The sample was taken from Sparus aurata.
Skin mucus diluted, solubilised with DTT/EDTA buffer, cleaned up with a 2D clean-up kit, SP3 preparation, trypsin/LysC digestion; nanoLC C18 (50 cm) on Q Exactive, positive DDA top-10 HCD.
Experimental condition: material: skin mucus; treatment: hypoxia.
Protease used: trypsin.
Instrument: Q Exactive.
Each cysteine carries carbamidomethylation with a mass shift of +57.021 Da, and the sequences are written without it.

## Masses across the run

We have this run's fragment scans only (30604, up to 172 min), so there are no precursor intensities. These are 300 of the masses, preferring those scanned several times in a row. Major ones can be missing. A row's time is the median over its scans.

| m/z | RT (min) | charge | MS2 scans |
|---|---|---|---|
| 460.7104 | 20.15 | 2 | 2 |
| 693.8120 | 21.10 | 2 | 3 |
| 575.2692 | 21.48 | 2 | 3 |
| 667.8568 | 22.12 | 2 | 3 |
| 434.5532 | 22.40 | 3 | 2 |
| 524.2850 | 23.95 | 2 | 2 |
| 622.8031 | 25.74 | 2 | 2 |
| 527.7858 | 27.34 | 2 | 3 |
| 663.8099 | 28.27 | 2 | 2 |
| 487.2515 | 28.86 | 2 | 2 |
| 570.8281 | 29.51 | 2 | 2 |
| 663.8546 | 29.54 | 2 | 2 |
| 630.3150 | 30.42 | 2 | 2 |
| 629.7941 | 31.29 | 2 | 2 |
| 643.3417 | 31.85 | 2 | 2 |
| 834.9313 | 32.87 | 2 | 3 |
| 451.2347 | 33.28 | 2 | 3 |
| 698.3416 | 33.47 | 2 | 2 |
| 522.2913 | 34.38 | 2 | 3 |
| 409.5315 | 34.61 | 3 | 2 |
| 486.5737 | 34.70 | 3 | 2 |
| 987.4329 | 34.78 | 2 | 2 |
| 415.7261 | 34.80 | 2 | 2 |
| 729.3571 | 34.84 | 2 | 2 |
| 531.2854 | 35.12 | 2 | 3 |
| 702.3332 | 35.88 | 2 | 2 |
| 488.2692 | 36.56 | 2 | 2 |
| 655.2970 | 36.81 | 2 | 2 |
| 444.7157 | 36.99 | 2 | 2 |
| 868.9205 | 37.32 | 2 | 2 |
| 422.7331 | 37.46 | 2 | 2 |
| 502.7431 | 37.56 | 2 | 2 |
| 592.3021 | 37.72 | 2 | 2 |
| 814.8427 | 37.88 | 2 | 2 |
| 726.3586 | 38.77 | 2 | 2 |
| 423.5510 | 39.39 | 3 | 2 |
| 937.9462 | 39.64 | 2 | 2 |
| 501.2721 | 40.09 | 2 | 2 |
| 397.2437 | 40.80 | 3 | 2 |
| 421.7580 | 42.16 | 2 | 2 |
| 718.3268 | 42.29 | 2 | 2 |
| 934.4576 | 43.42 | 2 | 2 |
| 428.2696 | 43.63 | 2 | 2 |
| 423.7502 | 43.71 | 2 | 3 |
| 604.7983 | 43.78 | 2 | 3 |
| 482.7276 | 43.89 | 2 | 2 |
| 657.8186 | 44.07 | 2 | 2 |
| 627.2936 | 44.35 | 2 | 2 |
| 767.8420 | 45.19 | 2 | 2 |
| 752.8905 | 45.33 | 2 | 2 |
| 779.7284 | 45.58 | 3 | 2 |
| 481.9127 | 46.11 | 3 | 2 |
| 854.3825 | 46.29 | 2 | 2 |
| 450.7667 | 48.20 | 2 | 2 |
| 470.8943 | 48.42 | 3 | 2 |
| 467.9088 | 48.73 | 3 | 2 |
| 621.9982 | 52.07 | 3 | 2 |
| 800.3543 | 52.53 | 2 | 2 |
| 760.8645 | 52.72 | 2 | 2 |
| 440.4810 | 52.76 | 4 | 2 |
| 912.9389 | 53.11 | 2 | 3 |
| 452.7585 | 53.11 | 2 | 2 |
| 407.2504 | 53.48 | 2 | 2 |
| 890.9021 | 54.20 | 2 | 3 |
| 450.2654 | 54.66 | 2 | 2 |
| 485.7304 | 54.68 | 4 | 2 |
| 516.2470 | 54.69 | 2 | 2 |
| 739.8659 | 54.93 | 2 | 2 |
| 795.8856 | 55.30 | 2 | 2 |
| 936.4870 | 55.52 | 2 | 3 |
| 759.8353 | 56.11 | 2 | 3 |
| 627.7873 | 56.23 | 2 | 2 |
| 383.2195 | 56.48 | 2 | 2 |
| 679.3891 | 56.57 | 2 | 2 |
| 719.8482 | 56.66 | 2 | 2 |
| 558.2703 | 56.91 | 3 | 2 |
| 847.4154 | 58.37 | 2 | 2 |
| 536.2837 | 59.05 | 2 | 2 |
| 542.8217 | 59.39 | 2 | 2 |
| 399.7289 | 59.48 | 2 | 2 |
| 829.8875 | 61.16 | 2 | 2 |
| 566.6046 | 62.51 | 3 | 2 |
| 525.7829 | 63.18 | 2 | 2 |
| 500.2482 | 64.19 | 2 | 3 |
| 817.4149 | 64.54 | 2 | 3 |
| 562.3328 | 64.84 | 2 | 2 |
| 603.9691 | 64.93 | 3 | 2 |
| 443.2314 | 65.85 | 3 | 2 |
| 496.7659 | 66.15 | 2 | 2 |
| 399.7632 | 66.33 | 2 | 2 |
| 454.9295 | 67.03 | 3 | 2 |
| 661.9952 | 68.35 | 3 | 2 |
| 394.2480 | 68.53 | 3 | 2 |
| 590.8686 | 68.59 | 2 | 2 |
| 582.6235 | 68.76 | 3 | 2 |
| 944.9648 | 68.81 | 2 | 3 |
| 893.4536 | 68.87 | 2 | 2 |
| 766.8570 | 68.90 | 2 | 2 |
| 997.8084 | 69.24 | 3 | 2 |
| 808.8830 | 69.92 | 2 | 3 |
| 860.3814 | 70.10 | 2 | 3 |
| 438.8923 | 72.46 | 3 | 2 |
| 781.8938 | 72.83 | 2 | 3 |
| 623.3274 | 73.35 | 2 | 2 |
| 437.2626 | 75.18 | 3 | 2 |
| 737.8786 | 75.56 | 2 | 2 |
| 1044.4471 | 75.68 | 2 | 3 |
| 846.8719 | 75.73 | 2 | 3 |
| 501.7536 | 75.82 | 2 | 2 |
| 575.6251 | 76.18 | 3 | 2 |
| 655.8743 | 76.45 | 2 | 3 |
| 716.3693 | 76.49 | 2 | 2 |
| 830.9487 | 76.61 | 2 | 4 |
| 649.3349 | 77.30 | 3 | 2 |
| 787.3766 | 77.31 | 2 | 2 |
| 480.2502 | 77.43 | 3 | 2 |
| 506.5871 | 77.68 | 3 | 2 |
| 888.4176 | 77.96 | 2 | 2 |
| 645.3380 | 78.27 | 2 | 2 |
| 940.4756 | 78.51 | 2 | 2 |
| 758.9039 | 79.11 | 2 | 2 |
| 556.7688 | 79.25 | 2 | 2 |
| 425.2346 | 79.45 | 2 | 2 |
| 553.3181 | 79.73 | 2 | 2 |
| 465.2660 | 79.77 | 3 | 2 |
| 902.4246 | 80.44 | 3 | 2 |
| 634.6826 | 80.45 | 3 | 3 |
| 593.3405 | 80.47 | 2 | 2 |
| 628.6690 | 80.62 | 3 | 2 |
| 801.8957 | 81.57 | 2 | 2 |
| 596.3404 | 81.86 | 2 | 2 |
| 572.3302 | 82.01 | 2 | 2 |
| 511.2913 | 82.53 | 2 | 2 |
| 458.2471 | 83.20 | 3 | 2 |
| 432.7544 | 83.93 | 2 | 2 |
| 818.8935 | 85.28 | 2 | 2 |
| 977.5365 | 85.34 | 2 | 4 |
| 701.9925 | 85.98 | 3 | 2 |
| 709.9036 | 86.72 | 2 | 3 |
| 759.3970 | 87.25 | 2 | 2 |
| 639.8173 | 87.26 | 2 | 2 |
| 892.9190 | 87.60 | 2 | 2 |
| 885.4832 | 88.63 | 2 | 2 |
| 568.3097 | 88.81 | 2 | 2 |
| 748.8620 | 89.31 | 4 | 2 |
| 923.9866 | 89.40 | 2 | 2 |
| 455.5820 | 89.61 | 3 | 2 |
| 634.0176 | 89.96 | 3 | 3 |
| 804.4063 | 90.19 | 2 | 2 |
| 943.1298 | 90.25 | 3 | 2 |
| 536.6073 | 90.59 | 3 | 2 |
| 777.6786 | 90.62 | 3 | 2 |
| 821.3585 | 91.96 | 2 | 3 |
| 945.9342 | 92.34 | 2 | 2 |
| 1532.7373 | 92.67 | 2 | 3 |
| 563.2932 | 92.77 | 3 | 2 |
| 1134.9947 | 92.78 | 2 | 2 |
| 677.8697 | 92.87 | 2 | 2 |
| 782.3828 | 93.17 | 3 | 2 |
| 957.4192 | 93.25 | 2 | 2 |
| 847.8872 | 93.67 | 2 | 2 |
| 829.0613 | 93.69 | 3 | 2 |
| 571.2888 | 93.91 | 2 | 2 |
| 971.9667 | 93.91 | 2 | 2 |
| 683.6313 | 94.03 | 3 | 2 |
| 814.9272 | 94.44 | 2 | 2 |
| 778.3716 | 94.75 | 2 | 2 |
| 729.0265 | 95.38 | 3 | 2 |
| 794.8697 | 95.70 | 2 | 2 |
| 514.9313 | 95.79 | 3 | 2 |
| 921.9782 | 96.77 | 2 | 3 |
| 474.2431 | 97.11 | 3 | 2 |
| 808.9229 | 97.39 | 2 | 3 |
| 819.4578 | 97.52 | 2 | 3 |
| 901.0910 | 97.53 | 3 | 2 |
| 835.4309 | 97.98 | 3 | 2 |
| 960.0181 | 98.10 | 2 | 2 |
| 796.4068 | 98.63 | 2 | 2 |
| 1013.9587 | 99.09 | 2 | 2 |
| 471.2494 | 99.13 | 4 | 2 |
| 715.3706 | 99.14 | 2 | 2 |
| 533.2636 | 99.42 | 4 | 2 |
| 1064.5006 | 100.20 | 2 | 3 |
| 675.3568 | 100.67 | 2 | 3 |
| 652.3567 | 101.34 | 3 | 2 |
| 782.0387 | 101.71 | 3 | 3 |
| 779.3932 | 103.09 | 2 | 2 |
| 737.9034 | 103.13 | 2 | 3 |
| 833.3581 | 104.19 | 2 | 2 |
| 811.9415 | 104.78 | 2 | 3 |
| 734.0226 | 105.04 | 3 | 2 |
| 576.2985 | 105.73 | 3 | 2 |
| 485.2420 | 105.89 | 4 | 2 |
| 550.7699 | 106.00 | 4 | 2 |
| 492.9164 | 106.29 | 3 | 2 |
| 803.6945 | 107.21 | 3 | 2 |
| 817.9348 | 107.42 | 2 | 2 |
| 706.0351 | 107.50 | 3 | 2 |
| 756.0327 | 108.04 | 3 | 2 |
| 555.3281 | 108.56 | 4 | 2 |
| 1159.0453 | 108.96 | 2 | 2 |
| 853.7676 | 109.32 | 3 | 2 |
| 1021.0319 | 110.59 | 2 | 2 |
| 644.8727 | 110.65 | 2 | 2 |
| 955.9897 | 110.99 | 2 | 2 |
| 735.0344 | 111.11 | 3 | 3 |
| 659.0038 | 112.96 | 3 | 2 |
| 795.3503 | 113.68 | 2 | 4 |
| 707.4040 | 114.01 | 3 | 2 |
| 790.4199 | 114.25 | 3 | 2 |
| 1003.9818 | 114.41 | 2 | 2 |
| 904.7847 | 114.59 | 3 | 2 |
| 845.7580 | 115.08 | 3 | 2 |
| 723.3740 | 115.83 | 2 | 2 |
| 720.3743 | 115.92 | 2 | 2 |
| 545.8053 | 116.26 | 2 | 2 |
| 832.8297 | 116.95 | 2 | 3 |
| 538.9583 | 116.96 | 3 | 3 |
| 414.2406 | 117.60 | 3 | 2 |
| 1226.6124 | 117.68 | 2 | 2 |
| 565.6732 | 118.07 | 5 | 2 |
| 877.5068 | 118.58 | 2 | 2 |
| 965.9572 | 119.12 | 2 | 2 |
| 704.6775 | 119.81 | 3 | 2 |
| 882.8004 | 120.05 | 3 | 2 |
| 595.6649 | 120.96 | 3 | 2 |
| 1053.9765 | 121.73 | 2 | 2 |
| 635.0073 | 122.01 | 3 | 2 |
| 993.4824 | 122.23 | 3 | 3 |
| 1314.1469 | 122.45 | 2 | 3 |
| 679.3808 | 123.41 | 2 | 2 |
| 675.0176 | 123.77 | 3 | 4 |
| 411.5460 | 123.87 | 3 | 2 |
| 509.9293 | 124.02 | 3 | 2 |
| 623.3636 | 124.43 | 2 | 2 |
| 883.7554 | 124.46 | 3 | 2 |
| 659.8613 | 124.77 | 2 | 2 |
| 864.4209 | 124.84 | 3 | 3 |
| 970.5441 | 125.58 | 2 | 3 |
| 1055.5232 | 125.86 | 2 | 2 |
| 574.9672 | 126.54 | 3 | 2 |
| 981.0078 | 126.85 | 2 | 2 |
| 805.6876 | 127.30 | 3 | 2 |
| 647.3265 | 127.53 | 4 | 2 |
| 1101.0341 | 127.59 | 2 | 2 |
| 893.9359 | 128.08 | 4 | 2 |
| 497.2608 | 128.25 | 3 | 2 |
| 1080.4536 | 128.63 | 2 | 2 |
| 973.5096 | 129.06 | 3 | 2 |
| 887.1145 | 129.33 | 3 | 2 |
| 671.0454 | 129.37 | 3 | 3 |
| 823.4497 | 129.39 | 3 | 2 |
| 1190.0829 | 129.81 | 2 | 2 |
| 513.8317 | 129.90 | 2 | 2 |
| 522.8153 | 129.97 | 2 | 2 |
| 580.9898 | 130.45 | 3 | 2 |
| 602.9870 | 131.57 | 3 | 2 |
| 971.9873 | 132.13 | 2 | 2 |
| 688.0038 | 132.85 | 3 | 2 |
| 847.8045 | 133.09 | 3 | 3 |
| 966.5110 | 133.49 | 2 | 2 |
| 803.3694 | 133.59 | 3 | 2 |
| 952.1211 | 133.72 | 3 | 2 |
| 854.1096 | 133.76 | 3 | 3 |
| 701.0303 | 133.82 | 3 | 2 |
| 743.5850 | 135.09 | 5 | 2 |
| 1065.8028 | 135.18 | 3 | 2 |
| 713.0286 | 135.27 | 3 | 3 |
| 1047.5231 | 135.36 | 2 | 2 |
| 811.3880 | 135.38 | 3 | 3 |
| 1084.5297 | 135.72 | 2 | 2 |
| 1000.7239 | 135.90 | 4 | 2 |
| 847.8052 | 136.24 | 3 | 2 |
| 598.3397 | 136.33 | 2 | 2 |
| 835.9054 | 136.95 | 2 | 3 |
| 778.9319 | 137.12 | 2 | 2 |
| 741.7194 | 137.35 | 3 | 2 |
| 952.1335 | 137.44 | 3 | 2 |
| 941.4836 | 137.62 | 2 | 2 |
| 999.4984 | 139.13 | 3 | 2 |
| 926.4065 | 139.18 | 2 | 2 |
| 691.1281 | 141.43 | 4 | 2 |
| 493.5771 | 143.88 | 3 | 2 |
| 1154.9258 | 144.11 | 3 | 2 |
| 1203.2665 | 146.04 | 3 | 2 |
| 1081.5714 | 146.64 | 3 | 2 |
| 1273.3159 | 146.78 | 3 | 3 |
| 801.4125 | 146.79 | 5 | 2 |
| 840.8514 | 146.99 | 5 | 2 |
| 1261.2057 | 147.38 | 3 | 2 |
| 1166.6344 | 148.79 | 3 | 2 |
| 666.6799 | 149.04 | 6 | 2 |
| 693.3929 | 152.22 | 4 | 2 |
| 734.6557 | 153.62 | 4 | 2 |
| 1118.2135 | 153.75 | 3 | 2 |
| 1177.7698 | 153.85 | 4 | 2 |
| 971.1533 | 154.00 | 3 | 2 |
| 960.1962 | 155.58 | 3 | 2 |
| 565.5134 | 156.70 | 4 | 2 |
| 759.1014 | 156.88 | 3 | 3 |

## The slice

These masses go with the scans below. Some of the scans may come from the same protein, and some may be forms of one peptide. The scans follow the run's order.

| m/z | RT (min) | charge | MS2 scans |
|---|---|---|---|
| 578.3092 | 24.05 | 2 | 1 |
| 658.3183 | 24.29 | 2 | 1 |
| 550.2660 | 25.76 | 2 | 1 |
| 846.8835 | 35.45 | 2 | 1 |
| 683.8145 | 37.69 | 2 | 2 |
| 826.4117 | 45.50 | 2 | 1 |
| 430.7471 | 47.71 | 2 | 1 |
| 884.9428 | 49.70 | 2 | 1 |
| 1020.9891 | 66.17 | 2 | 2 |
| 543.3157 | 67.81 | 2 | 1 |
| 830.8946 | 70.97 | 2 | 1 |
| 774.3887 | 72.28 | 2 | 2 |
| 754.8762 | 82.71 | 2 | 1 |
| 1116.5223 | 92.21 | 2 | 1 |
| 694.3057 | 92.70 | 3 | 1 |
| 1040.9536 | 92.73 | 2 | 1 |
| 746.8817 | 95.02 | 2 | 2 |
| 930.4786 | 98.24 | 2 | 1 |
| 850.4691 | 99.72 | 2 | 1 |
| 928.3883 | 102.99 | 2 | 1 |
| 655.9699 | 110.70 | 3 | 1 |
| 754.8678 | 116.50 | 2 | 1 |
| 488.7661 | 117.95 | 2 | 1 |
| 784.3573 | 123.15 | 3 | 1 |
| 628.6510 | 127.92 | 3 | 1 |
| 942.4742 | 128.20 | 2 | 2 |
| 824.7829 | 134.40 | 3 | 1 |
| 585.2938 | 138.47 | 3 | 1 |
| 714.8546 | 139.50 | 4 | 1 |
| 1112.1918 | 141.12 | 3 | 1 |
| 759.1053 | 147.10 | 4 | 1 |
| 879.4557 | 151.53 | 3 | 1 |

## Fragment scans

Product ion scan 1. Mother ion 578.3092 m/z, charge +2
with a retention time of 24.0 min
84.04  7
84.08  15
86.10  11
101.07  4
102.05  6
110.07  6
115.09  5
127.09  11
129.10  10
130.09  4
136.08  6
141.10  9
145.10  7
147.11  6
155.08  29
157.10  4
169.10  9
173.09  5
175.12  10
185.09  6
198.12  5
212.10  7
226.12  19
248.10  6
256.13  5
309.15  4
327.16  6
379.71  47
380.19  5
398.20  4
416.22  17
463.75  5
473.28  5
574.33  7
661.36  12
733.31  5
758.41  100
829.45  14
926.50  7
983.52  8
Fragment annotation: {"84.04": "Q-17 immonium", "86.10": "L/I immonium", "101.07": "Q immonium", "141.10": "int PA-28", "145.10": "a2", "155.08": "b2-18", "157.10": "int PS-28", "169.10": "int PA", "173.09": "b2", "175.12": "y1", "185.09": "int PS", "212.10": "b3-18", "226.12": "int GPA", "256.13": "int TGP", "309.15": "b4-18", "327.16": "b4", "379.71": "y7^2", "380.19": "b5-18", "398.20": "b5", "463.75": "y9^2", "473.28": "y4", "574.33": "y5", "661.36": "y6", "758.41": "y7", "829.45": "y8", "926.50": "y9", "983.52": "y10"}
Match: ATGPAPSTGQIR
Chance of being right: 99%
Source protein: SH3-domain binding protein 1 (sh3bp1, A0A671UQA9)

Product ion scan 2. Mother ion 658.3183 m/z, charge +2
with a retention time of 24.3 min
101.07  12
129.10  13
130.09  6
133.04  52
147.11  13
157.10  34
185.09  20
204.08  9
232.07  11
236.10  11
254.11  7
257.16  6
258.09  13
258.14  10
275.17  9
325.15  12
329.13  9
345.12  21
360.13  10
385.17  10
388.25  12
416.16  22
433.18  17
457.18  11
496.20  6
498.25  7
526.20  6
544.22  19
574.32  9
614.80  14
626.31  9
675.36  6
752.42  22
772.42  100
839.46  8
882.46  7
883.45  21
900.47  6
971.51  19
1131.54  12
Fragment annotation: {"101.07": "Q immonium", "129.10": "y1-18", "130.09": "y1-17", "133.04": "C(cam) immonium", "147.11": "y1", "157.10": "a2", "185.09": "b2", "204.08": "int CA-28", "232.07": "int CA", "257.16": "y2-18", "258.09": "int PC", "258.14": "y2-17", "275.17": "y2", "329.13": "int PCA", "345.12": "b3", "360.13": "int CAQ", "385.17": "int PTGE", "388.25": "y3", "416.16": "b4", "457.18": "int PCAQ", "498.25": "int PTGEL", "526.20": "b5-18", "544.22": "b5", "574.32": "y5", "614.80": "y11^2", "626.31": "int PTGELQ", "675.36": "y6", "772.42": "y7", "882.46": "y8-18", "883.45": "y8-17", "900.47": "y8", "971.51": "y9", "1131.54": "y10"}
Match: SPCAQPTGELQK
Chance of being right: 99%
Source protein: N-alpha-acetyltransferase 50 (NAA50, A0A671W5F2)

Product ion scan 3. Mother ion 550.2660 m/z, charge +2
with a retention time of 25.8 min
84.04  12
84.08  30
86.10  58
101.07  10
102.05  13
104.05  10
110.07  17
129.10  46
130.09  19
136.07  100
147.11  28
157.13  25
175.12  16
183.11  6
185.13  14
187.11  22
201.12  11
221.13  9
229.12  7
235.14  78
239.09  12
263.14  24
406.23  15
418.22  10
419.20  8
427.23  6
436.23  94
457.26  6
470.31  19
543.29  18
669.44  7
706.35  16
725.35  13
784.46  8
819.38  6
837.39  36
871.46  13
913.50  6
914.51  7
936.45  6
Fragment annotation: {"84.08": "K-17 immonium", "104.05": "M immonium", "110.07": "H immonium", "129.10": "y1-18", "130.09": "y1-17", "136.07": "Y immonium", "147.11": "y1", "235.14": "a2", "263.14": "b2", "406.23": "y4", "419.20": "y7^2", "543.29": "y5", "706.35": "y6", "819.38": "y7-18", "837.39": "y7", "936.45": "y8"}
Match: YVMYHGTTK
Chance of being right: 99%
Source protein: Grass carp reovirus (GCRV)-induced gene 2i (A0A671XFE0)

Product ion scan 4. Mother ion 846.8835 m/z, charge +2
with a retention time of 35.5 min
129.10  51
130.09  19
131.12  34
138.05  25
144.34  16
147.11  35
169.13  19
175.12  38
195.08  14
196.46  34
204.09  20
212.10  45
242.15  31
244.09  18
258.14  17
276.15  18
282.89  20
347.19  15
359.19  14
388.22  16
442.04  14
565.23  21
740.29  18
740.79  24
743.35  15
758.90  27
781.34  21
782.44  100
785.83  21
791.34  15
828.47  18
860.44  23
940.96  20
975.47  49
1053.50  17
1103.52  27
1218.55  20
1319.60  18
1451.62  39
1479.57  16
Fragment annotation: {"129.10": "y1-18", "130.09": "y1-17", "147.11": "y1", "242.15": "b2", "258.14": "y2-18", "276.15": "y2", "347.19": "y3", "743.35": "y7-17", "781.34": "y14-18^2", "975.47": "y9", "1103.52": "y10", "1451.62": "y13"}
Match: LQGCMQSQQGLDAEK
Chance of being right: 90%
Source protein: SH3-domain binding protein 1 (sh3bp1, A0A671UQA9)

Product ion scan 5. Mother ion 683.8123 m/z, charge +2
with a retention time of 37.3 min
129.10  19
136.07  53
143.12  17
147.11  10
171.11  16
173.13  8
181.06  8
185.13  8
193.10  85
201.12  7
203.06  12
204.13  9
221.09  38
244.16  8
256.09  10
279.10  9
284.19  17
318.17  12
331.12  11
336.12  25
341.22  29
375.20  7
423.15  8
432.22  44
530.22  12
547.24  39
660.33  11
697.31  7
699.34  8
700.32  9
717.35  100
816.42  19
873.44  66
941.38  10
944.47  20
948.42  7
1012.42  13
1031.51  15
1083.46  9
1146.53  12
Fragment annotation: {"129.10": "y1-18", "136.07": "Y immonium", "143.12": "int GI-28", "147.11": "y1", "171.11": "int GI", "193.10": "a2", "203.06": "int DS", "204.13": "y2", "221.09": "b2", "279.10": "int YD", "318.17": "y3", "331.12": "int DSAG", "336.12": "b3", "375.20": "y4", "423.15": "b4", "432.22": "y5", "530.22": "y6-17", "547.24": "y6", "660.33": "y7", "699.34": "y8-18", "700.32": "y8-17", "717.35": "y8", "816.42": "y9", "873.44": "y10", "944.47": "y11", "1031.51": "y12", "1146.53": "y13"}
Match: GYDSAGVGIDGGNGK
Chance of being right: 99%
Source protein: glutamine--fructose-6-phosphate transaminase (isomerizing) (GFPT1, A0A671UJ77)

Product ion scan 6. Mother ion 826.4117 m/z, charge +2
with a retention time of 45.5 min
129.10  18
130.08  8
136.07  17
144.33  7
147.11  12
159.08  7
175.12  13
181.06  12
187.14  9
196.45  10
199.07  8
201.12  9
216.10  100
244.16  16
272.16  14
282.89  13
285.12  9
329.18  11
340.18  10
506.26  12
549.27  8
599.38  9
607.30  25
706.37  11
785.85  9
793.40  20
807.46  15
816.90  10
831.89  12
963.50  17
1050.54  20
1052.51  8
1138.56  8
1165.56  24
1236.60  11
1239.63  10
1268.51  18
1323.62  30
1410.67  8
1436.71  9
Fragment annotation: {"129.10": "y1-18", "130.08": "y1-17", "147.11": "y1", "159.08": "int SA", "199.07": "b2-17", "201.12": "int IS", "216.10": "b2", "272.16": "int ISA", "329.18": "b3", "506.26": "y5", "607.30": "y6", "706.37": "y7", "793.40": "y8", "963.50": "y10", "1050.54": "y11", "1165.56": "y12", "1236.60": "y13", "1323.62": "y14", "1436.71": "y15"}
Match: SQISADSGLSVTSGSQK
Chance of being right: 99%
Source protein: MAP kinase-activating death domain protein (MADD, A0A671Y361)

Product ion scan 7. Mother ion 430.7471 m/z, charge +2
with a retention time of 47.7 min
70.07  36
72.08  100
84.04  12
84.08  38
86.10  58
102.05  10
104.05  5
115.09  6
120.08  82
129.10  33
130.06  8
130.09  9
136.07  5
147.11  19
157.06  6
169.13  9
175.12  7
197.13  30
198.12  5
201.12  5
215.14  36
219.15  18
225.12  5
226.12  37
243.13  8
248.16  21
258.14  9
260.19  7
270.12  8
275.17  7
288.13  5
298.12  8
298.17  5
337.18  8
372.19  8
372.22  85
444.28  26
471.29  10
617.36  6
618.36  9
Fragment annotation: {"70.07": "P immonium", "72.08": "V immonium", "84.04": "E-18 immonium", "84.08": "K-17 immonium", "86.10": "L/I immonium", "102.05": "a1", "120.08": "F immonium", "129.10": "y1-18", "130.09": "y1-17", "147.11": "y1", "169.13": "int VP-28", "197.13": "int VP", "198.12": "int PQ-28", "215.14": "a2", "225.12": "b2-18", "226.12": "int PQ", "243.13": "b2", "258.14": "y2-17", "275.17": "y2", "372.19": "b3-18", "372.22": "y3", "471.29": "y4", "618.36": "y5"}
Match: ELFVPQK
Chance of being right: 99%
Source protein: Cysteine--tRNA ligase, cytoplasmic (CARS1, A0A671X7Q2)

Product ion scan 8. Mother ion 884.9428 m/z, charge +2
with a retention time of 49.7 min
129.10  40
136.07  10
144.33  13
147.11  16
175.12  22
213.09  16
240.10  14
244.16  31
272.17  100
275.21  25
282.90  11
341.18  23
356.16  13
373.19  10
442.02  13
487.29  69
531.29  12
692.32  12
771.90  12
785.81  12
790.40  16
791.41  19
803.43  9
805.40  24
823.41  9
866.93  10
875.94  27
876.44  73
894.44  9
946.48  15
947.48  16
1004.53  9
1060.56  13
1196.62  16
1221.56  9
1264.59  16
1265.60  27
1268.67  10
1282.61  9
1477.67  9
Fragment annotation: {"129.10": "y1-18", "147.11": "y1", "213.09": "int DP", "275.21": "y2", "341.18": "int PDK", "356.16": "b3-18", "373.19": "int PFQ", "487.29": "y4", "692.32": "b6-18", "771.90": "y14^2", "805.40": "b7-18", "823.41": "b7", "875.94": "parent-18^2", "876.44": "parent-17^2", "894.44": "b8", "946.48": "y9", "947.48": "b9-18", "1196.62": "y11", "1264.59": "b12-18", "1282.61": "b12"}
Match: EPFQAHLAATTDPDKK
Chance of being right: 90%
Source protein: Cysteine--tRNA ligase, cytoplasmic (CARS1, A0A671X7Q2)

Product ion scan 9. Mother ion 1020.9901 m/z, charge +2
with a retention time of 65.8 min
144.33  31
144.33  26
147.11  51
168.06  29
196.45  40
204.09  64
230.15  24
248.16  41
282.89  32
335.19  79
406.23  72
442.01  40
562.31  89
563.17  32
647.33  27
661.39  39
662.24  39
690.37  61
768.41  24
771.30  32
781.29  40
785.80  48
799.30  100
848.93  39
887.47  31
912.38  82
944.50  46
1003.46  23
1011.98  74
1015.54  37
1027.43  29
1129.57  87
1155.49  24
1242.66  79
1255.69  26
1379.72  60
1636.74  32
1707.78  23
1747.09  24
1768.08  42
Fragment annotation: {"147.11": "y1", "230.15": "y2-18", "248.16": "y2", "335.19": "y3", "406.23": "y4", "562.31": "y6", "563.17": "b5", "661.39": "y7", "662.24": "b6", "690.37": "y14^2", "768.41": "y16^2", "771.30": "a7", "781.29": "b7-18", "799.30": "b7", "887.47": "y9", "912.38": "b8", "944.50": "y10", "1011.98": "parent-18^2", "1015.54": "y11", "1129.57": "y12", "1242.66": "y13", "1379.72": "y14"}
Match: ETDCGVHINAGPEVGVASTK
Chance of being right: 99%
Source protein: glutamine--fructose-6-phosphate transaminase (isomerizing) (GFPT1, A0A671UJ77)

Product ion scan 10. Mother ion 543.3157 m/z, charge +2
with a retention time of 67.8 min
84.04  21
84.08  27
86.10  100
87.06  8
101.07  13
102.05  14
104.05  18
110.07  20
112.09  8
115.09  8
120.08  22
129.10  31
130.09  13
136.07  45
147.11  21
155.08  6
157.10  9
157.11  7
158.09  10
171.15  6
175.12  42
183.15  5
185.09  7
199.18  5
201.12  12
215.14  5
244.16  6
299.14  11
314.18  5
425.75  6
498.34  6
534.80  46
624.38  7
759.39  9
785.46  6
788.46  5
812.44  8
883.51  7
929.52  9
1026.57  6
Fragment annotation: {"86.10": "L/I immonium", "104.05": "M immonium", "112.09": "R-17 immonium", "129.10": "int GV-28", "157.10": "int GV", "157.11": "y1-18", "158.09": "y1-17", "175.12": "y1", "185.09": "int SP", "314.18": "y3-17", "534.80": "parent-17^2", "624.38": "b6", "785.46": "y7", "812.44": "b8", "929.52": "y9"}
Match: RGSPLLMGVR
Chance of being right: 99%
Source protein: glutamine--fructose-6-phosphate transaminase (isomerizing) (GFPT1, A0A671UJ77)

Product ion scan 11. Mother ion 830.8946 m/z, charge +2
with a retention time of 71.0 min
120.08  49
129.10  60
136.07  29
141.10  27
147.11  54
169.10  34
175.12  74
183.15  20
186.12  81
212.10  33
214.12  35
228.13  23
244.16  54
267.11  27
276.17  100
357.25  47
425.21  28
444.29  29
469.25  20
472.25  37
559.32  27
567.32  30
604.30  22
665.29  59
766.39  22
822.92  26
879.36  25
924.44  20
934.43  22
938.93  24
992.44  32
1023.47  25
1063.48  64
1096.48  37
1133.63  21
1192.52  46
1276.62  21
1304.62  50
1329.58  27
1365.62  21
Fragment annotation: {"120.08": "F immonium", "175.12": "y1", "276.17": "y2", "469.25": "b4", "472.25": "y4-18", "604.30": "y5", "665.29": "y11^2", "879.36": "y7", "924.44": "b8-18", "992.44": "y8", "1063.48": "y9", "1192.52": "y10", "1329.58": "y11"}
Match: FAIHEALCDNVDTR
Chance of being right: 99%
Source protein: Cysteine--tRNA ligase, cytoplasmic (CARS1, A0A671X7Q2)

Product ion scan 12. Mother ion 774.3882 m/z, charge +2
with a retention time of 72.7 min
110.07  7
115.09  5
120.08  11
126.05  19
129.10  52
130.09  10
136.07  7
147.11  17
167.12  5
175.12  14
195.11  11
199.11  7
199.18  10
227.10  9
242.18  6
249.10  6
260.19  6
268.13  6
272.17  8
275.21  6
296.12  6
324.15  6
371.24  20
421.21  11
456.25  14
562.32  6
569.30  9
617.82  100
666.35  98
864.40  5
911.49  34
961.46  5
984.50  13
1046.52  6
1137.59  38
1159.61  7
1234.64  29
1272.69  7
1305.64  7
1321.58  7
Fragment annotation: {"167.12": "int PP-28", "175.12": "y1", "195.11": "int PP", "199.11": "int TP", "227.10": "int PE", "272.17": "y2", "296.12": "b3-18", "324.15": "int PPE", "371.24": "y3", "421.21": "int PPPE", "456.25": "y8^2", "569.30": "y10^2", "617.82": "y11^2", "666.35": "y12^2", "911.49": "y8", "1137.59": "y10", "1234.64": "y11"}
Match: DTPPPEPQLSDVPR
Chance of being right: 99%
Source protein: P1, F-box associated domain containing (nccrp1, A0A671WR23)

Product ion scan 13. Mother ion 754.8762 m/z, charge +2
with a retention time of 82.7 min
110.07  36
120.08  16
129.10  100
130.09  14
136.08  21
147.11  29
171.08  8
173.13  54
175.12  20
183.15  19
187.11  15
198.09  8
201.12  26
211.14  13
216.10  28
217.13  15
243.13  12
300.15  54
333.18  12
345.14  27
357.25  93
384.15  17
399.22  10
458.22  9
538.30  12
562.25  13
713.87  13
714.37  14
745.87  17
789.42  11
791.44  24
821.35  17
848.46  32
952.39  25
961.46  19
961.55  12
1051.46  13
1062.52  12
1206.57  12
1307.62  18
Fragment annotation: {"136.08": "Y immonium", "175.12": "y1", "198.09": "b2-18", "216.10": "b2", "384.15": "b5-17", "538.30": "y4", "745.87": "parent-18^2", "791.44": "y7", "848.46": "y8"}
Match: QSAGGM(+15.99)LGPGVYLSR
Chance of being right: 90%
Source protein: a variant or close relative of Grass carp reovirus (GCRV)-induced gene 2i (A0A671XFE0)
Likely also present: TNELVMSLDDDEK, 2+, precursor 754.84. Ions: y1 147.11, b3 345.14, b4 458.22, y7 821.35, y8 952.39, y9 1051.46

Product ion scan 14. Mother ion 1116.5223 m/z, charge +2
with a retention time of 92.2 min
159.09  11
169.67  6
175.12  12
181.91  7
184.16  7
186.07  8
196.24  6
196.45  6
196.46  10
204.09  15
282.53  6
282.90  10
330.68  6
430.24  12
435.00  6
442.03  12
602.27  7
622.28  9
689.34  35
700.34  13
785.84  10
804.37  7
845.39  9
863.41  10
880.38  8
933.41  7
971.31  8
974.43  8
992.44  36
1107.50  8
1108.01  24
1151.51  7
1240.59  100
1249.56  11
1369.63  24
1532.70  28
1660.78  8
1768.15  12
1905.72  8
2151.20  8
Fragment annotation: {"159.09": "W immonium", "175.12": "y1", "430.24": "y4", "689.34": "y7", "700.34": "b6", "804.37": "y8", "845.39": "b7-18", "863.41": "b7", "933.41": "y9", "974.43": "b8-18", "992.44": "b8", "1107.50": "parent-18^2", "1108.01": "parent-17^2", "1240.59": "y12", "1369.63": "y13", "1532.70": "y14", "1660.78": "y15"}
Match: SPWSNKYEPPIEDGAMPSAR
Chance of being right: 90%
Source protein: F-actin-capping protein subunit beta (CAPZB, A0A671TJJ0)

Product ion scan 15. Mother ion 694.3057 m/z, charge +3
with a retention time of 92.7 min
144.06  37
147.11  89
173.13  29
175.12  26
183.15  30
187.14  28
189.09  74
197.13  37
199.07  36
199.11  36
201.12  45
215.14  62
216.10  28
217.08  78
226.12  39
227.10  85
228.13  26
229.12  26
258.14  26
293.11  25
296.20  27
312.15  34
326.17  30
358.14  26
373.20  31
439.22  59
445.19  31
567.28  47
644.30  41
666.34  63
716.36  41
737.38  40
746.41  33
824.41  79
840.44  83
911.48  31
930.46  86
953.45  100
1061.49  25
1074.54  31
Fragment annotation: {"147.11": "y1", "187.14": "int TL-28", "189.09": "a2", "197.13": "int TL-18", "199.07": "b2-18", "201.12": "int LD-28", "215.14": "int TL", "216.10": "int NT", "217.08": "b2", "228.13": "int VQ", "229.12": "int LD", "258.14": "y2-18", "293.11": "int YE", "312.15": "b3-18", "439.22": "y3", "445.19": "b4", "567.28": "y4", "666.34": "y5", "737.38": "y6", "824.41": "y7", "953.45": "y8"}
Match: DTLDYSSNTMESAVQYEK
Chance of being right: 99%
Source protein: Cysteine--tRNA ligase, cytoplasmic (CARS1, A0A671X7Q2)

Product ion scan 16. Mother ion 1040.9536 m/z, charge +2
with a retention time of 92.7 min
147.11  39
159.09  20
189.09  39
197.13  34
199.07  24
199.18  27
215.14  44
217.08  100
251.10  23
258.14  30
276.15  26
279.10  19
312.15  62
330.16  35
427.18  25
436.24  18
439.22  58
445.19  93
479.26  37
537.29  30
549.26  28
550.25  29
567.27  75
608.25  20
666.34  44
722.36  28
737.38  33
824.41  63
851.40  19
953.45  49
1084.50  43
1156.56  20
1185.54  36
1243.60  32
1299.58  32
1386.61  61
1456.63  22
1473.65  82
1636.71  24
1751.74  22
Same neutral mass as scan 15, in a different charge state and at about the same time. Shared peaks include scan 15's b4, y1, y3, y4, y5, y6, y7 and y8.
Fragment annotation: {"147.11": "y1", "189.09": "a2", "197.13": "int TL-18", "199.07": "b2-18", "215.14": "int TL", "217.08": "b2", "251.10": "int YS", "258.14": "y2-18", "276.15": "y2", "279.10": "int DY", "312.15": "b3-18", "330.16": "b3", "427.18": "b4-18", "439.22": "y3", "445.19": "b4", "549.26": "y4-18", "550.25": "y4-17", "567.27": "y4", "608.25": "b5", "666.34": "y5", "737.38": "y6", "824.41": "y7", "953.45": "y8", "1084.50": "y9", "1185.54": "y10", "1299.58": "y11", "1386.61": "y12", "1456.63": "y13-17", "1473.65": "y13", "1636.71": "y14", "1751.74": "y15"}
Match: DTLDYSSNTMESAVQYEK
Chance of being right: 99%
Source protein: Cysteine--tRNA ligase, cytoplasmic (CARS1, A0A671X7Q2)

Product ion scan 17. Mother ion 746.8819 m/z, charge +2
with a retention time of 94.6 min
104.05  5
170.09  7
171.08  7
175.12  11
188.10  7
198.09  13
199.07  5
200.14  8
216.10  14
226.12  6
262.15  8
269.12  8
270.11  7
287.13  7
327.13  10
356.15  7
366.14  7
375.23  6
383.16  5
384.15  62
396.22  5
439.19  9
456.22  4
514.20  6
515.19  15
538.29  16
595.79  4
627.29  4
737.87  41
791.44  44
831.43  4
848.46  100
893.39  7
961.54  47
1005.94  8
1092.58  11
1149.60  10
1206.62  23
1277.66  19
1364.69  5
Compared with scan 13, this peptide measures about 15.99 Da lighter. Shared peaks include that scan's b2, y1, y4, y7 and y8.
Fragment annotation: {"104.05": "M immonium", "175.12": "y1", "188.10": "a2", "198.09": "b2-18", "199.07": "b2-17", "216.10": "b2", "262.15": "y2", "269.12": "b3-18", "270.11": "b3-17", "287.13": "b3", "327.13": "b4-17", "375.23": "y3", "383.16": "b5-18", "384.15": "b5-17", "396.22": "y7^2", "514.20": "b6-18", "515.19": "b6-17", "538.29": "y4", "627.29": "b7-18", "737.87": "parent-18^2", "791.44": "y7", "831.43": "y8-17", "848.46": "y8", "961.54": "y9", "1092.58": "y10", "1149.60": "y11", "1206.62": "y12", "1277.66": "y13", "1364.69": "y14"}
Match: QSAGGMLGPGVYLSR
Chance of being right: 99%
Source protein: a variant or close relative of Grass carp reovirus (GCRV)-induced gene 2i (A0A671XFE0)

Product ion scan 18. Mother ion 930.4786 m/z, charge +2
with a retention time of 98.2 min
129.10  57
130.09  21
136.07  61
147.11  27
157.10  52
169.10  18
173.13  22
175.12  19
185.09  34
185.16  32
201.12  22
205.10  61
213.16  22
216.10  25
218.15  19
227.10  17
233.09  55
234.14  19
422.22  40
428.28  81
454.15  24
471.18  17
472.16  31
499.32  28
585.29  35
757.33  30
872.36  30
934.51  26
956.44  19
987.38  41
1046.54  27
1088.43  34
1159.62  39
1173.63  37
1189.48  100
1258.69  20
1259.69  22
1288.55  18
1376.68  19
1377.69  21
Fragment annotation: {"129.10": "y1-18", "130.09": "y1-17", "147.11": "y1", "471.18": "b5-18", "472.16": "b5-17", "1046.54": "y9", "1159.62": "y10", "1258.69": "y11", "1259.69": "y11+i"}
Match: QTGSDIVLSDEQVELVK
Chance of being right: 90%
Source protein: BOP1 ribosomal biogenesis factor (BOP1, A0A671UKB8)

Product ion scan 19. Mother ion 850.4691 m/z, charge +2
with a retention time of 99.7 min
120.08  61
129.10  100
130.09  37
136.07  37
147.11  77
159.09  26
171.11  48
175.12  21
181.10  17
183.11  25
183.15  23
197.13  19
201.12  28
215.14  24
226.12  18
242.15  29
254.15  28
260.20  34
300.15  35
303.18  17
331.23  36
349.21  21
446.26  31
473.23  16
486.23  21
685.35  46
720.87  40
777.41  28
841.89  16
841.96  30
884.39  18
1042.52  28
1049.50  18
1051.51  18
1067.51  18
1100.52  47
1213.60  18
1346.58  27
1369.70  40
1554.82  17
Fragment annotation: {"129.10": "y1-18", "130.09": "y1-17", "147.11": "y1", "260.20": "y2", "331.23": "y3", "446.26": "y4", "473.23": "b4", "685.35": "b12^2", "720.87": "b13^2", "777.41": "b14^2", "841.96": "parent-17^2", "1042.52": "b9", "1369.70": "b12"}
Match: SKQEALRNDLVDALK
Chance of being right: 85%
Source protein: F-actin-capping protein subunit beta (CAPZB, A0A671TJJ0)
Likely also present: GLEWIGSAAAGSTTSYK, 2+, precursor 849.92. Ions: b2 171.11, b3 300.15, b4 486.23, y12 1100.52, y13 1213.60

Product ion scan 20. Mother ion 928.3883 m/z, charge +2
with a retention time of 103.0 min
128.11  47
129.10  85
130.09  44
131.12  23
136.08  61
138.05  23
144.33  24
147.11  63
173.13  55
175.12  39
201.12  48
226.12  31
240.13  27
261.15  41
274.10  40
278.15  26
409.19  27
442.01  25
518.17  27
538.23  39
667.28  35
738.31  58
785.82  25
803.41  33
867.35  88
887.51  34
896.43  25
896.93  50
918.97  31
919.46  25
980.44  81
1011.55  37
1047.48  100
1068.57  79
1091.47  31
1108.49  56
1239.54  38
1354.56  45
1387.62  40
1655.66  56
Fragment annotation: {"129.10": "y1-18", "130.09": "y1-17", "147.11": "y1", "173.13": "a2", "201.12": "b2", "240.13": "b3-18", "274.10": "int TGD", "278.15": "y2", "409.19": "y3", "538.23": "y4", "667.28": "y5", "738.31": "y6", "867.35": "y7", "980.44": "y8", "1091.47": "y9-17", "1108.49": "y9", "1239.54": "y10", "1354.56": "y11", "1655.66": "y14"}
Match: VTGDEDMQLEAEEMMK
Chance of being right: 99%
Source protein: N-acylglucosamine 2-epimerase (RENBP, A0A671Y073)

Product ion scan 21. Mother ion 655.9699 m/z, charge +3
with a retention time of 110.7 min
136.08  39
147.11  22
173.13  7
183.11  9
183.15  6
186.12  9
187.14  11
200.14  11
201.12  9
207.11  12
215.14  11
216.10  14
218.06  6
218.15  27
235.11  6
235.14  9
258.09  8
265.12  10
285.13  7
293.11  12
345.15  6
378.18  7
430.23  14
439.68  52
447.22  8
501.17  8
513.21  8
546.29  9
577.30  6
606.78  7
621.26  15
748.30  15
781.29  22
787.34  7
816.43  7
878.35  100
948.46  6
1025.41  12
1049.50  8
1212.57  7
Fragment annotation: {"136.08": "Y immonium", "147.11": "y1", "200.14": "y2-18", "201.12": "y2-17", "207.11": "a2", "218.15": "y2", "235.11": "b2", "345.15": "b3-18", "430.23": "y4", "577.30": "y5", "606.78": "y10^2", "948.46": "y8", "1049.50": "y9", "1212.57": "y10"}
Match: FSQVYEYTFSHFPDAK
Chance of being right: 99%
Source protein: N-acylglucosamine 2-epimerase (RENBP, A0A671Y073)
Likely also present: GCTM(+15.99)YVTLFPCNECAK, 3+, precursor 656.28. Ions: b2 218.06, y3 378.18, y5 621.26, y6 781.29, y7 878.35, y8 1025.41

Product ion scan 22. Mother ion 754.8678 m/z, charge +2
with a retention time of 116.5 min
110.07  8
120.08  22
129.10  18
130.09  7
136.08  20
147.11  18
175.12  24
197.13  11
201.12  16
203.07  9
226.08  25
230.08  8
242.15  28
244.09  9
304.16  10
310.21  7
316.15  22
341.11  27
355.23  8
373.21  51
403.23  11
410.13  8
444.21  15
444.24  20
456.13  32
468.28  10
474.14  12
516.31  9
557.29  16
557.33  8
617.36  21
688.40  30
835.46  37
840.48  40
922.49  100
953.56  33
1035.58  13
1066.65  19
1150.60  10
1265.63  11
Fragment annotation: {"120.08": "F immonium", "175.12": "y1", "201.12": "int IS", "226.08": "b2-18", "230.08": "int ND", "244.09": "b2", "304.16": "y2", "341.11": "b3-18", "403.23": "y3", "456.13": "b4-18", "474.14": "b4", "516.31": "y4", "617.36": "y5", "688.40": "y6", "835.46": "y7", "922.49": "y8", "1035.58": "y9", "1150.60": "y10", "1265.63": "y11"}
Match: ENDDISFATLVER
Chance of being right: 99%
Source protein: glutamine--fructose-6-phosphate transaminase (isomerizing) (GFPT1, A0A671UJ77)
Likely also present: SDIQLLSPVLAPEK, 2+, precursor 755.43. Ions: y1 147.11, b2 203.07, b3 316.15, y3 373.21, b4 444.21, y4 444.24, b5 557.29, y5 557.33, y8 840.48, y9 953.56, y10 1066.65

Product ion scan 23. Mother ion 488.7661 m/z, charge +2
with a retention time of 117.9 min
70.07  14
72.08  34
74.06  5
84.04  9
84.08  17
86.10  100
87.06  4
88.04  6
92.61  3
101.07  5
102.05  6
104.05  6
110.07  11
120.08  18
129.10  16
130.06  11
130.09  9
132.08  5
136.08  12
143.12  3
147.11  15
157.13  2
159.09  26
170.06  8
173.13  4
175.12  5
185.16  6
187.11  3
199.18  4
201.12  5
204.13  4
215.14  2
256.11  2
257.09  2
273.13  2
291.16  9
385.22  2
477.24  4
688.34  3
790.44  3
Fragment annotation: {"84.08": "K-17 immonium", "86.10": "L/I immonium", "129.10": "y1-18", "130.09": "y1-17", "147.11": "y1", "159.09": "W immonium", "173.13": "int SL-28", "187.11": "y2-17", "201.12": "int SL", "204.13": "y2", "256.11": "b2-18", "291.16": "y3", "477.24": "y4", "790.44": "y7"}
Match: WSLLWSGK
Chance of being right: 99%
Source protein: Apolipoprotein M (apom, A0A671W0H2)

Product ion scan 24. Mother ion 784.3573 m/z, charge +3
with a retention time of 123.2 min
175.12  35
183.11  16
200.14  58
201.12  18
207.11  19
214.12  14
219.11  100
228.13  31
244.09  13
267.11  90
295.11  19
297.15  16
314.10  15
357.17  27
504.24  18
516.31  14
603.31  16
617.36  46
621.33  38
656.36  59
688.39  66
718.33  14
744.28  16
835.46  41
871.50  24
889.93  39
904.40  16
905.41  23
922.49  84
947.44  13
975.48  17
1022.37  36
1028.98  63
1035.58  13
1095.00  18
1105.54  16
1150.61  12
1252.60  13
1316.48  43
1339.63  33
Relative to scan 22, this peptide measures about 842.33 Da heavier. The peaks in common include that scan's y1, y4, y5, y6, y7, y8, y9 and y10. Shifted by that mass: that scan's b4 to 1316.48 (b10 here).
Fragment annotation: {"175.12": "y1", "183.11": "int IS-18", "201.12": "int IS", "219.11": "int FA", "244.09": "int EN", "267.11": "a2", "295.11": "b2", "516.31": "y4", "617.36": "y5", "688.39": "y6", "835.46": "y7", "889.93": "y15^2", "922.49": "y8", "947.44": "y16^2", "1028.98": "y17^2", "1035.58": "y9", "1150.61": "y10", "1316.48": "b10"}
Match: YMYDNRENDDISFATLVER
Chance of being right: 99%
Source protein: glutamine--fructose-6-phosphate transaminase (isomerizing) (GFPT1, A0A671UJ77)

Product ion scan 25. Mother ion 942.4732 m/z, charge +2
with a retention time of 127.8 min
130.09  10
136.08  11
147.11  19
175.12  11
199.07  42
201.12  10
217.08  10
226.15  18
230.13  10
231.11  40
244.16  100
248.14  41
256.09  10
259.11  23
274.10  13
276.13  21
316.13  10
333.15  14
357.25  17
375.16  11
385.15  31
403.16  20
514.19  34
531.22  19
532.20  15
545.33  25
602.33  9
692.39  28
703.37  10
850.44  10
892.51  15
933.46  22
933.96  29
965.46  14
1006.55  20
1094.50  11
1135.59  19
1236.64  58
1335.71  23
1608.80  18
Fragment annotation: {"130.09": "y1-17", "147.11": "y1", "199.07": "int SE-18", "201.12": "int VT", "217.08": "int SE", "226.15": "y2-18", "244.16": "y2", "248.14": "a2", "256.09": "int GSE-18", "259.11": "b2-17", "274.10": "int GSE", "276.13": "b2", "316.13": "b3-17", "333.15": "b3", "357.25": "y3", "403.16": "b4-17", "531.22": "b5-18", "532.20": "b5-17", "545.33": "y5", "692.39": "y6", "892.51": "y8", "933.46": "parent-18^2", "933.96": "parent-18^2+i", "1006.55": "y9", "1135.59": "y10", "1236.64": "y11", "1335.71": "y12", "1608.80": "y15"}
Match: QFGSEVTENSIFSTLPK
Chance of being right: 99%
Source protein: Cysteine--tRNA ligase, cytoplasmic (CARS1, A0A671X7Q2)
Likely also present: VNGCYEALSGGSTTEGFEDFTGGIAER, 3+, precursor 942.08. Ions: y1 175.12, y6 602.33, y7 703.37, y8 850.44, y9 965.46, y10 1094.50

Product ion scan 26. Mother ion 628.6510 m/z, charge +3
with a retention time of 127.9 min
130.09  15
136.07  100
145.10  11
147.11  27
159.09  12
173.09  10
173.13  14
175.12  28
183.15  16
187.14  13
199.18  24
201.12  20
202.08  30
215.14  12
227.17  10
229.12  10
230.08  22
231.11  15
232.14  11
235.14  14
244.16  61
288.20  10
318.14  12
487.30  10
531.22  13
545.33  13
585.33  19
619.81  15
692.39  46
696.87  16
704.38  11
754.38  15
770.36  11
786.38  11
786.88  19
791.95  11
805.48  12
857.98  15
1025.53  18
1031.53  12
Same neutral mass as scan 25, at another charge and at about the same time. Recurring here: that scan's y1, y2, y5 and y6.
Fragment annotation: {"130.09": "y1-17", "147.11": "y1", "244.16": "y2", "531.22": "b5-18", "545.33": "y5", "692.39": "y6", "805.48": "y7"}
Match: QFGSEVTENSIFSTLPK
Chance of being right: 90%
Source protein: Cysteine--tRNA ligase, cytoplasmic (CARS1, A0A671X7Q2)

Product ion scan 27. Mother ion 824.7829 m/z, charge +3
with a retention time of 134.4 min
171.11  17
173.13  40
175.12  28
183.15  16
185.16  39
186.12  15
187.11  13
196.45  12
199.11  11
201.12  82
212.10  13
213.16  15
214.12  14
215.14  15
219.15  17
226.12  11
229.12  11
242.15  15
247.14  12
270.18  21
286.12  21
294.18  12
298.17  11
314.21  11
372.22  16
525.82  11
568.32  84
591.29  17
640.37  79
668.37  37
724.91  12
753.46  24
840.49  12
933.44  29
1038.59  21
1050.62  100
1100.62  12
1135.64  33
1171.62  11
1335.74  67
Fragment annotation: {"175.12": "y1", "372.22": "y6^2", "568.32": "y10^2", "840.49": "y7", "933.44": "b9", "1038.59": "y9", "1135.64": "y10"}
Match: APLPPDNPMPPPLPPTPDQVIIR
Chance of being right: 90%
Source protein: Splicing factor 3A subunit 1 (SF3A1, A0A671UT06)
Likely also present: TVIPGMPTVIPPGLTR, 2+, precursor 824.98. Ions: b2 201.12, b3 314.21, y6 640.37, y7 753.46, y10 1050.62, y13 1335.74

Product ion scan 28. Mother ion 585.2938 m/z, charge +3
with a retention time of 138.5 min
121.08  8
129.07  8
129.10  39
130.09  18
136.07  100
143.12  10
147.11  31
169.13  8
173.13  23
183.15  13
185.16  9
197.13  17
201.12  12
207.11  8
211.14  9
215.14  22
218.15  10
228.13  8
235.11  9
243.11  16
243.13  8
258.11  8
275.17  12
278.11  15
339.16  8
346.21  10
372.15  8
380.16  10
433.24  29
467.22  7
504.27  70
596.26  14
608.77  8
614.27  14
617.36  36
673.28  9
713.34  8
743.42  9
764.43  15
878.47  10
Fragment annotation: {"129.07": "int AG", "129.10": "y1-18", "130.09": "y1-17", "136.07": "Y immonium", "147.11": "y1", "201.12": "y2-17", "215.14": "a2", "218.15": "y2", "228.13": "int IN", "243.11": "int NQ", "243.13": "b2", "258.11": "int QE", "275.17": "y3", "278.11": "int YN", "339.16": "b3-18", "346.21": "y4", "372.15": "int NQE", "433.24": "y5", "467.22": "b4-18", "504.27": "y6", "596.26": "b5-18", "614.27": "b5", "617.36": "y7", "713.34": "b6", "764.43": "y8", "878.47": "y9"}
Match: EINQEVYNFLASAGAK
Chance of being right: 90%
Source protein: Aconitate hydratase, mitochondrial (ACO2, A0A671U1I2)

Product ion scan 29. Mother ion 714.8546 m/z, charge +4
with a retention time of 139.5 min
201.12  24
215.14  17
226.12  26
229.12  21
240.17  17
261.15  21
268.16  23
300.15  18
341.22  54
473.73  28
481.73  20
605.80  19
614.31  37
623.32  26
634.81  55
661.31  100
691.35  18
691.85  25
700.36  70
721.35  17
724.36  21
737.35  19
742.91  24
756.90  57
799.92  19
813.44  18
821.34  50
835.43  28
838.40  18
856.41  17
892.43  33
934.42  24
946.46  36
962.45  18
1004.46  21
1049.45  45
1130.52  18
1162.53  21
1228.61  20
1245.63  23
Fragment annotation: {"261.15": "y2", "634.81": "b11^2", "1004.46": "y9"}
Match: FRGHLDNISNNMLIGAVNSENDAINK
Chance of being right: 60%
Source protein: Aconitate hydratase, mitochondrial (ACO2, A0A671U1I2), if the peptide is right

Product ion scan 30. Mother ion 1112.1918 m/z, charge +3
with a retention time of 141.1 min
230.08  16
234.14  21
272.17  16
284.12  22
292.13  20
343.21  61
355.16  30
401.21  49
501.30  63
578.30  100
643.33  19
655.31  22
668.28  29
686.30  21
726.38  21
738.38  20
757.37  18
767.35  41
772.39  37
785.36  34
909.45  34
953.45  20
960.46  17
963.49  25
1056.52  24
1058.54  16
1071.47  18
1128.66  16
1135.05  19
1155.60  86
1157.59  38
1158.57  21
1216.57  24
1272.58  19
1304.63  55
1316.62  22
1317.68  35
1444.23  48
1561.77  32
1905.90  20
Fragment annotation: {"272.17": "y2", "284.12": "int DAP", "343.21": "y3", "772.39": "y7", "909.45": "y8", "953.45": "y17^2", "1056.52": "y9", "1135.05": "y20^2", "1216.57": "y21^2", "1272.58": "y22-17^2", "1304.63": "y11", "1316.62": "y23^2", "1561.77": "y14", "1905.90": "y17"}
Match: LVDNFNAQ(+0.98)YSYITNEGTVFTFHSNLDAPR
Chance of being right: 50%
Could also be: LVDNFN(+0.98)AQYSYITNEGTVFTFHSNLDAPR [20%]; LVDN(+0.98)FNAQYSYITNEGTVFTFHSNLDAPR [15%]
Localization is not certain.
Source protein: Prolyl endopeptidase (LOC115579481, A0A671VWZ2)

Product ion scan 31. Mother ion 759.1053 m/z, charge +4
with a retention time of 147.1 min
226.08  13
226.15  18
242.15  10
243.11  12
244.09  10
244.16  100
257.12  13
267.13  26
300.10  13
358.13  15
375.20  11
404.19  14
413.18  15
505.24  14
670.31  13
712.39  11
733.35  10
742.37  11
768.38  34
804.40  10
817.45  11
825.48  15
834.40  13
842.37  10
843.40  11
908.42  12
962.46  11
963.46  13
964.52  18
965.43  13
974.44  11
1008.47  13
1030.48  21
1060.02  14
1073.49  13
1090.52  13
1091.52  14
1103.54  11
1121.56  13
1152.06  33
Fragment annotation: {"226.15": "y2-18", "244.16": "y2", "358.13": "b4", "768.38": "y20^3", "817.45": "y7", "964.52": "y8", "1060.02": "y18^2", "1103.54": "y19^2", "1152.06": "y20^2"}
Match: GDQGMQNPSGQMDRPVSFHFLESMLPK
Chance of being right: 90%
Source protein: Nucleosome assembly protein 1-like 4a (nap1l4a, A0A671XFZ9)

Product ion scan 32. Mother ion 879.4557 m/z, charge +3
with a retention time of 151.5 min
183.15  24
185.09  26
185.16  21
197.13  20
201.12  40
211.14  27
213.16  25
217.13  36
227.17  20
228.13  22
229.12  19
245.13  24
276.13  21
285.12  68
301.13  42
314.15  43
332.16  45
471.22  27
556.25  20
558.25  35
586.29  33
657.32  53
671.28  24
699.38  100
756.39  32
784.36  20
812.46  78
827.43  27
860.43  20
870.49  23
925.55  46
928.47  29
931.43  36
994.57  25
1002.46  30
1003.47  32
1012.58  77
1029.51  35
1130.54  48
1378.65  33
Fragment annotation: {"185.09": "int SP", "201.12": "int LS", "217.13": "int PF-28", "227.17": "int LL", "245.13": "int PF", "285.12": "y2", "301.13": "b2", "314.15": "int SPF-18", "332.16": "int SPF", "471.22": "y4", "558.25": "y5", "586.29": "b5", "657.32": "y6", "699.38": "b6", "756.39": "y7", "812.46": "b7", "827.43": "y8", "925.55": "b8", "928.47": "y9", "994.57": "b9-18", "1012.58": "b9", "1029.51": "y10"}
Match: HYTLALLLSPFSYTTTAVVSSVHE
Chance of being right: 99%
Source protein: Transthyretin (TTR, O93330)

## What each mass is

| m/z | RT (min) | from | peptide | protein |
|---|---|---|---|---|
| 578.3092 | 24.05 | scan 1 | ATGPAPSTGQIR | sh3bp1 |
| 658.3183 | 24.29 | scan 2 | SPCAQPTGELQK | NAA50 |
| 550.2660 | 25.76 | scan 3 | YVMYHGTTK | Grass carp reovirus (GCRV)-induced gene 2i (A0A671XFE0) |
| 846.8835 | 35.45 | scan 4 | LQGCMQSQQGLDAEK | sh3bp1 |
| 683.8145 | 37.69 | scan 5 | GYDSAGVGIDGGNGK | GFPT1 |
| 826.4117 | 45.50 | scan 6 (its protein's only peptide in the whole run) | SQISADSGLSVTSGSQK | MADD (rests on one peptide) |
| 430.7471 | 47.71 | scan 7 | ELFVPQK | CARS1 |
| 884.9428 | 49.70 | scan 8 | EPFQAHLAATTDPDKK | CARS1 |
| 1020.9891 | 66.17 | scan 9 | ETDCGVHINAGPEVGVASTK | GFPT1 |
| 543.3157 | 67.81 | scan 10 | RGSPLLMGVR | GFPT1 |
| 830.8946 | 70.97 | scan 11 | FAIHEALCDNVDTR | CARS1 |
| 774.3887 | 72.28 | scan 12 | DTPPPEPQLSDVPR | nccrp1 |
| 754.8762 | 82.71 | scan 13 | QSAGGM(+15.99)LGPGVYLSR | a variant or close relative of Grass carp reovirus (GCRV)-induced gene 2i (A0A671XFE0) |
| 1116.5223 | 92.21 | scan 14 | SPWSNKYEPPIEDGAMPSAR | CAPZB |
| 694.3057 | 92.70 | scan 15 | DTLDYSSNTMESAVQYEK | CARS1 |
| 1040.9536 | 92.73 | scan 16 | DTLDYSSNTMESAVQYEK | CARS1 |
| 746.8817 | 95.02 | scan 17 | QSAGGMLGPGVYLSR | a variant or close relative of Grass carp reovirus (GCRV)-induced gene 2i (A0A671XFE0) |
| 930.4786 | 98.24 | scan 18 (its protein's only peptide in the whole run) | QTGSDIVLSDEQVELVK | BOP1 (rests on one peptide) |
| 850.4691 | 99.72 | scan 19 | SKQEALRNDLVDALK | CAPZB |
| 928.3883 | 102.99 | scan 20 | VTGDEDMQLEAEEMMK | RENBP |
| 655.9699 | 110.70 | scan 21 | FSQVYEYTFSHFPDAK | RENBP |
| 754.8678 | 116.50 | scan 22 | ENDDISFATLVER | GFPT1 |
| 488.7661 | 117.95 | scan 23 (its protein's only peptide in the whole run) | WSLLWSGK | apom (rests on one peptide) |
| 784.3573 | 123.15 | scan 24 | YMYDNRENDDISFATLVER | GFPT1 |
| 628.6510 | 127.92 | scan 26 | QFGSEVTENSIFSTLPK | CARS1 |
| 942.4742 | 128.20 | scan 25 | QFGSEVTENSIFSTLPK | CARS1 |
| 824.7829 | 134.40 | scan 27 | APLPPDNPMPPPLPPTPDQVIIR | SF3A1 |
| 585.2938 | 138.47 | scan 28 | EINQEVYNFLASAGAK | ACO2 |
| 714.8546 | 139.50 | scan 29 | FRGHLDNISNNMLIGAVNSENDAINK (uncertain) | ACO2, if the peptide is right |
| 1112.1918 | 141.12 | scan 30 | LVDNFNAQ(+0.98)YSYITNEGTVFTFHSNLDAPR (site uncertain) | Prolyl endopeptidase (A0A671VWZ2) |
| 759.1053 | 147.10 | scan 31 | GDQGMQNPSGQMDRPVSFHFLESMLPK | nap1l4a |
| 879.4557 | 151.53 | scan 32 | HYTLALLLSPFSYTTTAVVSSVHE | TTR |

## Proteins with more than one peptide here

- Scans 1 and 4: 2 peptides of SH3-domain binding protein 1 (sh3bp1, A0A671UQA9). These scans cover residues 50-64 and 579-590 of its 717 residues.
- Scans 3, 13 and 17: 2 peptides of Grass carp reovirus (GCRV)-induced gene 2i (A0A671XFE0) or of its close relatives.
- Scans 5, 9, 10, 22 and 24: 5 peptides of glutamine--fructose-6-phosphate transaminase (isomerizing) (GFPT1, A0A671UJ77). These scans cover residues 34-48, 158-176, 203-212 and 458-477 of its 682 residues.
- Scans 7, 8, 11, 15, 16, 25 and 26: 5 peptides of Cysteine--tRNA ligase, cytoplasmic (CARS1, A0A671X7Q2). These scans cover residues 127-133, 221-236, 288-304, 527-544 and 586-599 of its 832 residues.
- Scans 14 and 19: 2 peptides of F-actin-capping protein subunit beta (CAPZB, A0A671TJJ0). These scans cover residues 81-100 and 261-275 of its 280 residues.
- Scans 20 and 21: 2 peptides of N-acylglucosamine 2-epimerase (RENBP, A0A671Y073). These scans cover residues 160-175 and 363-378 of its 467 residues.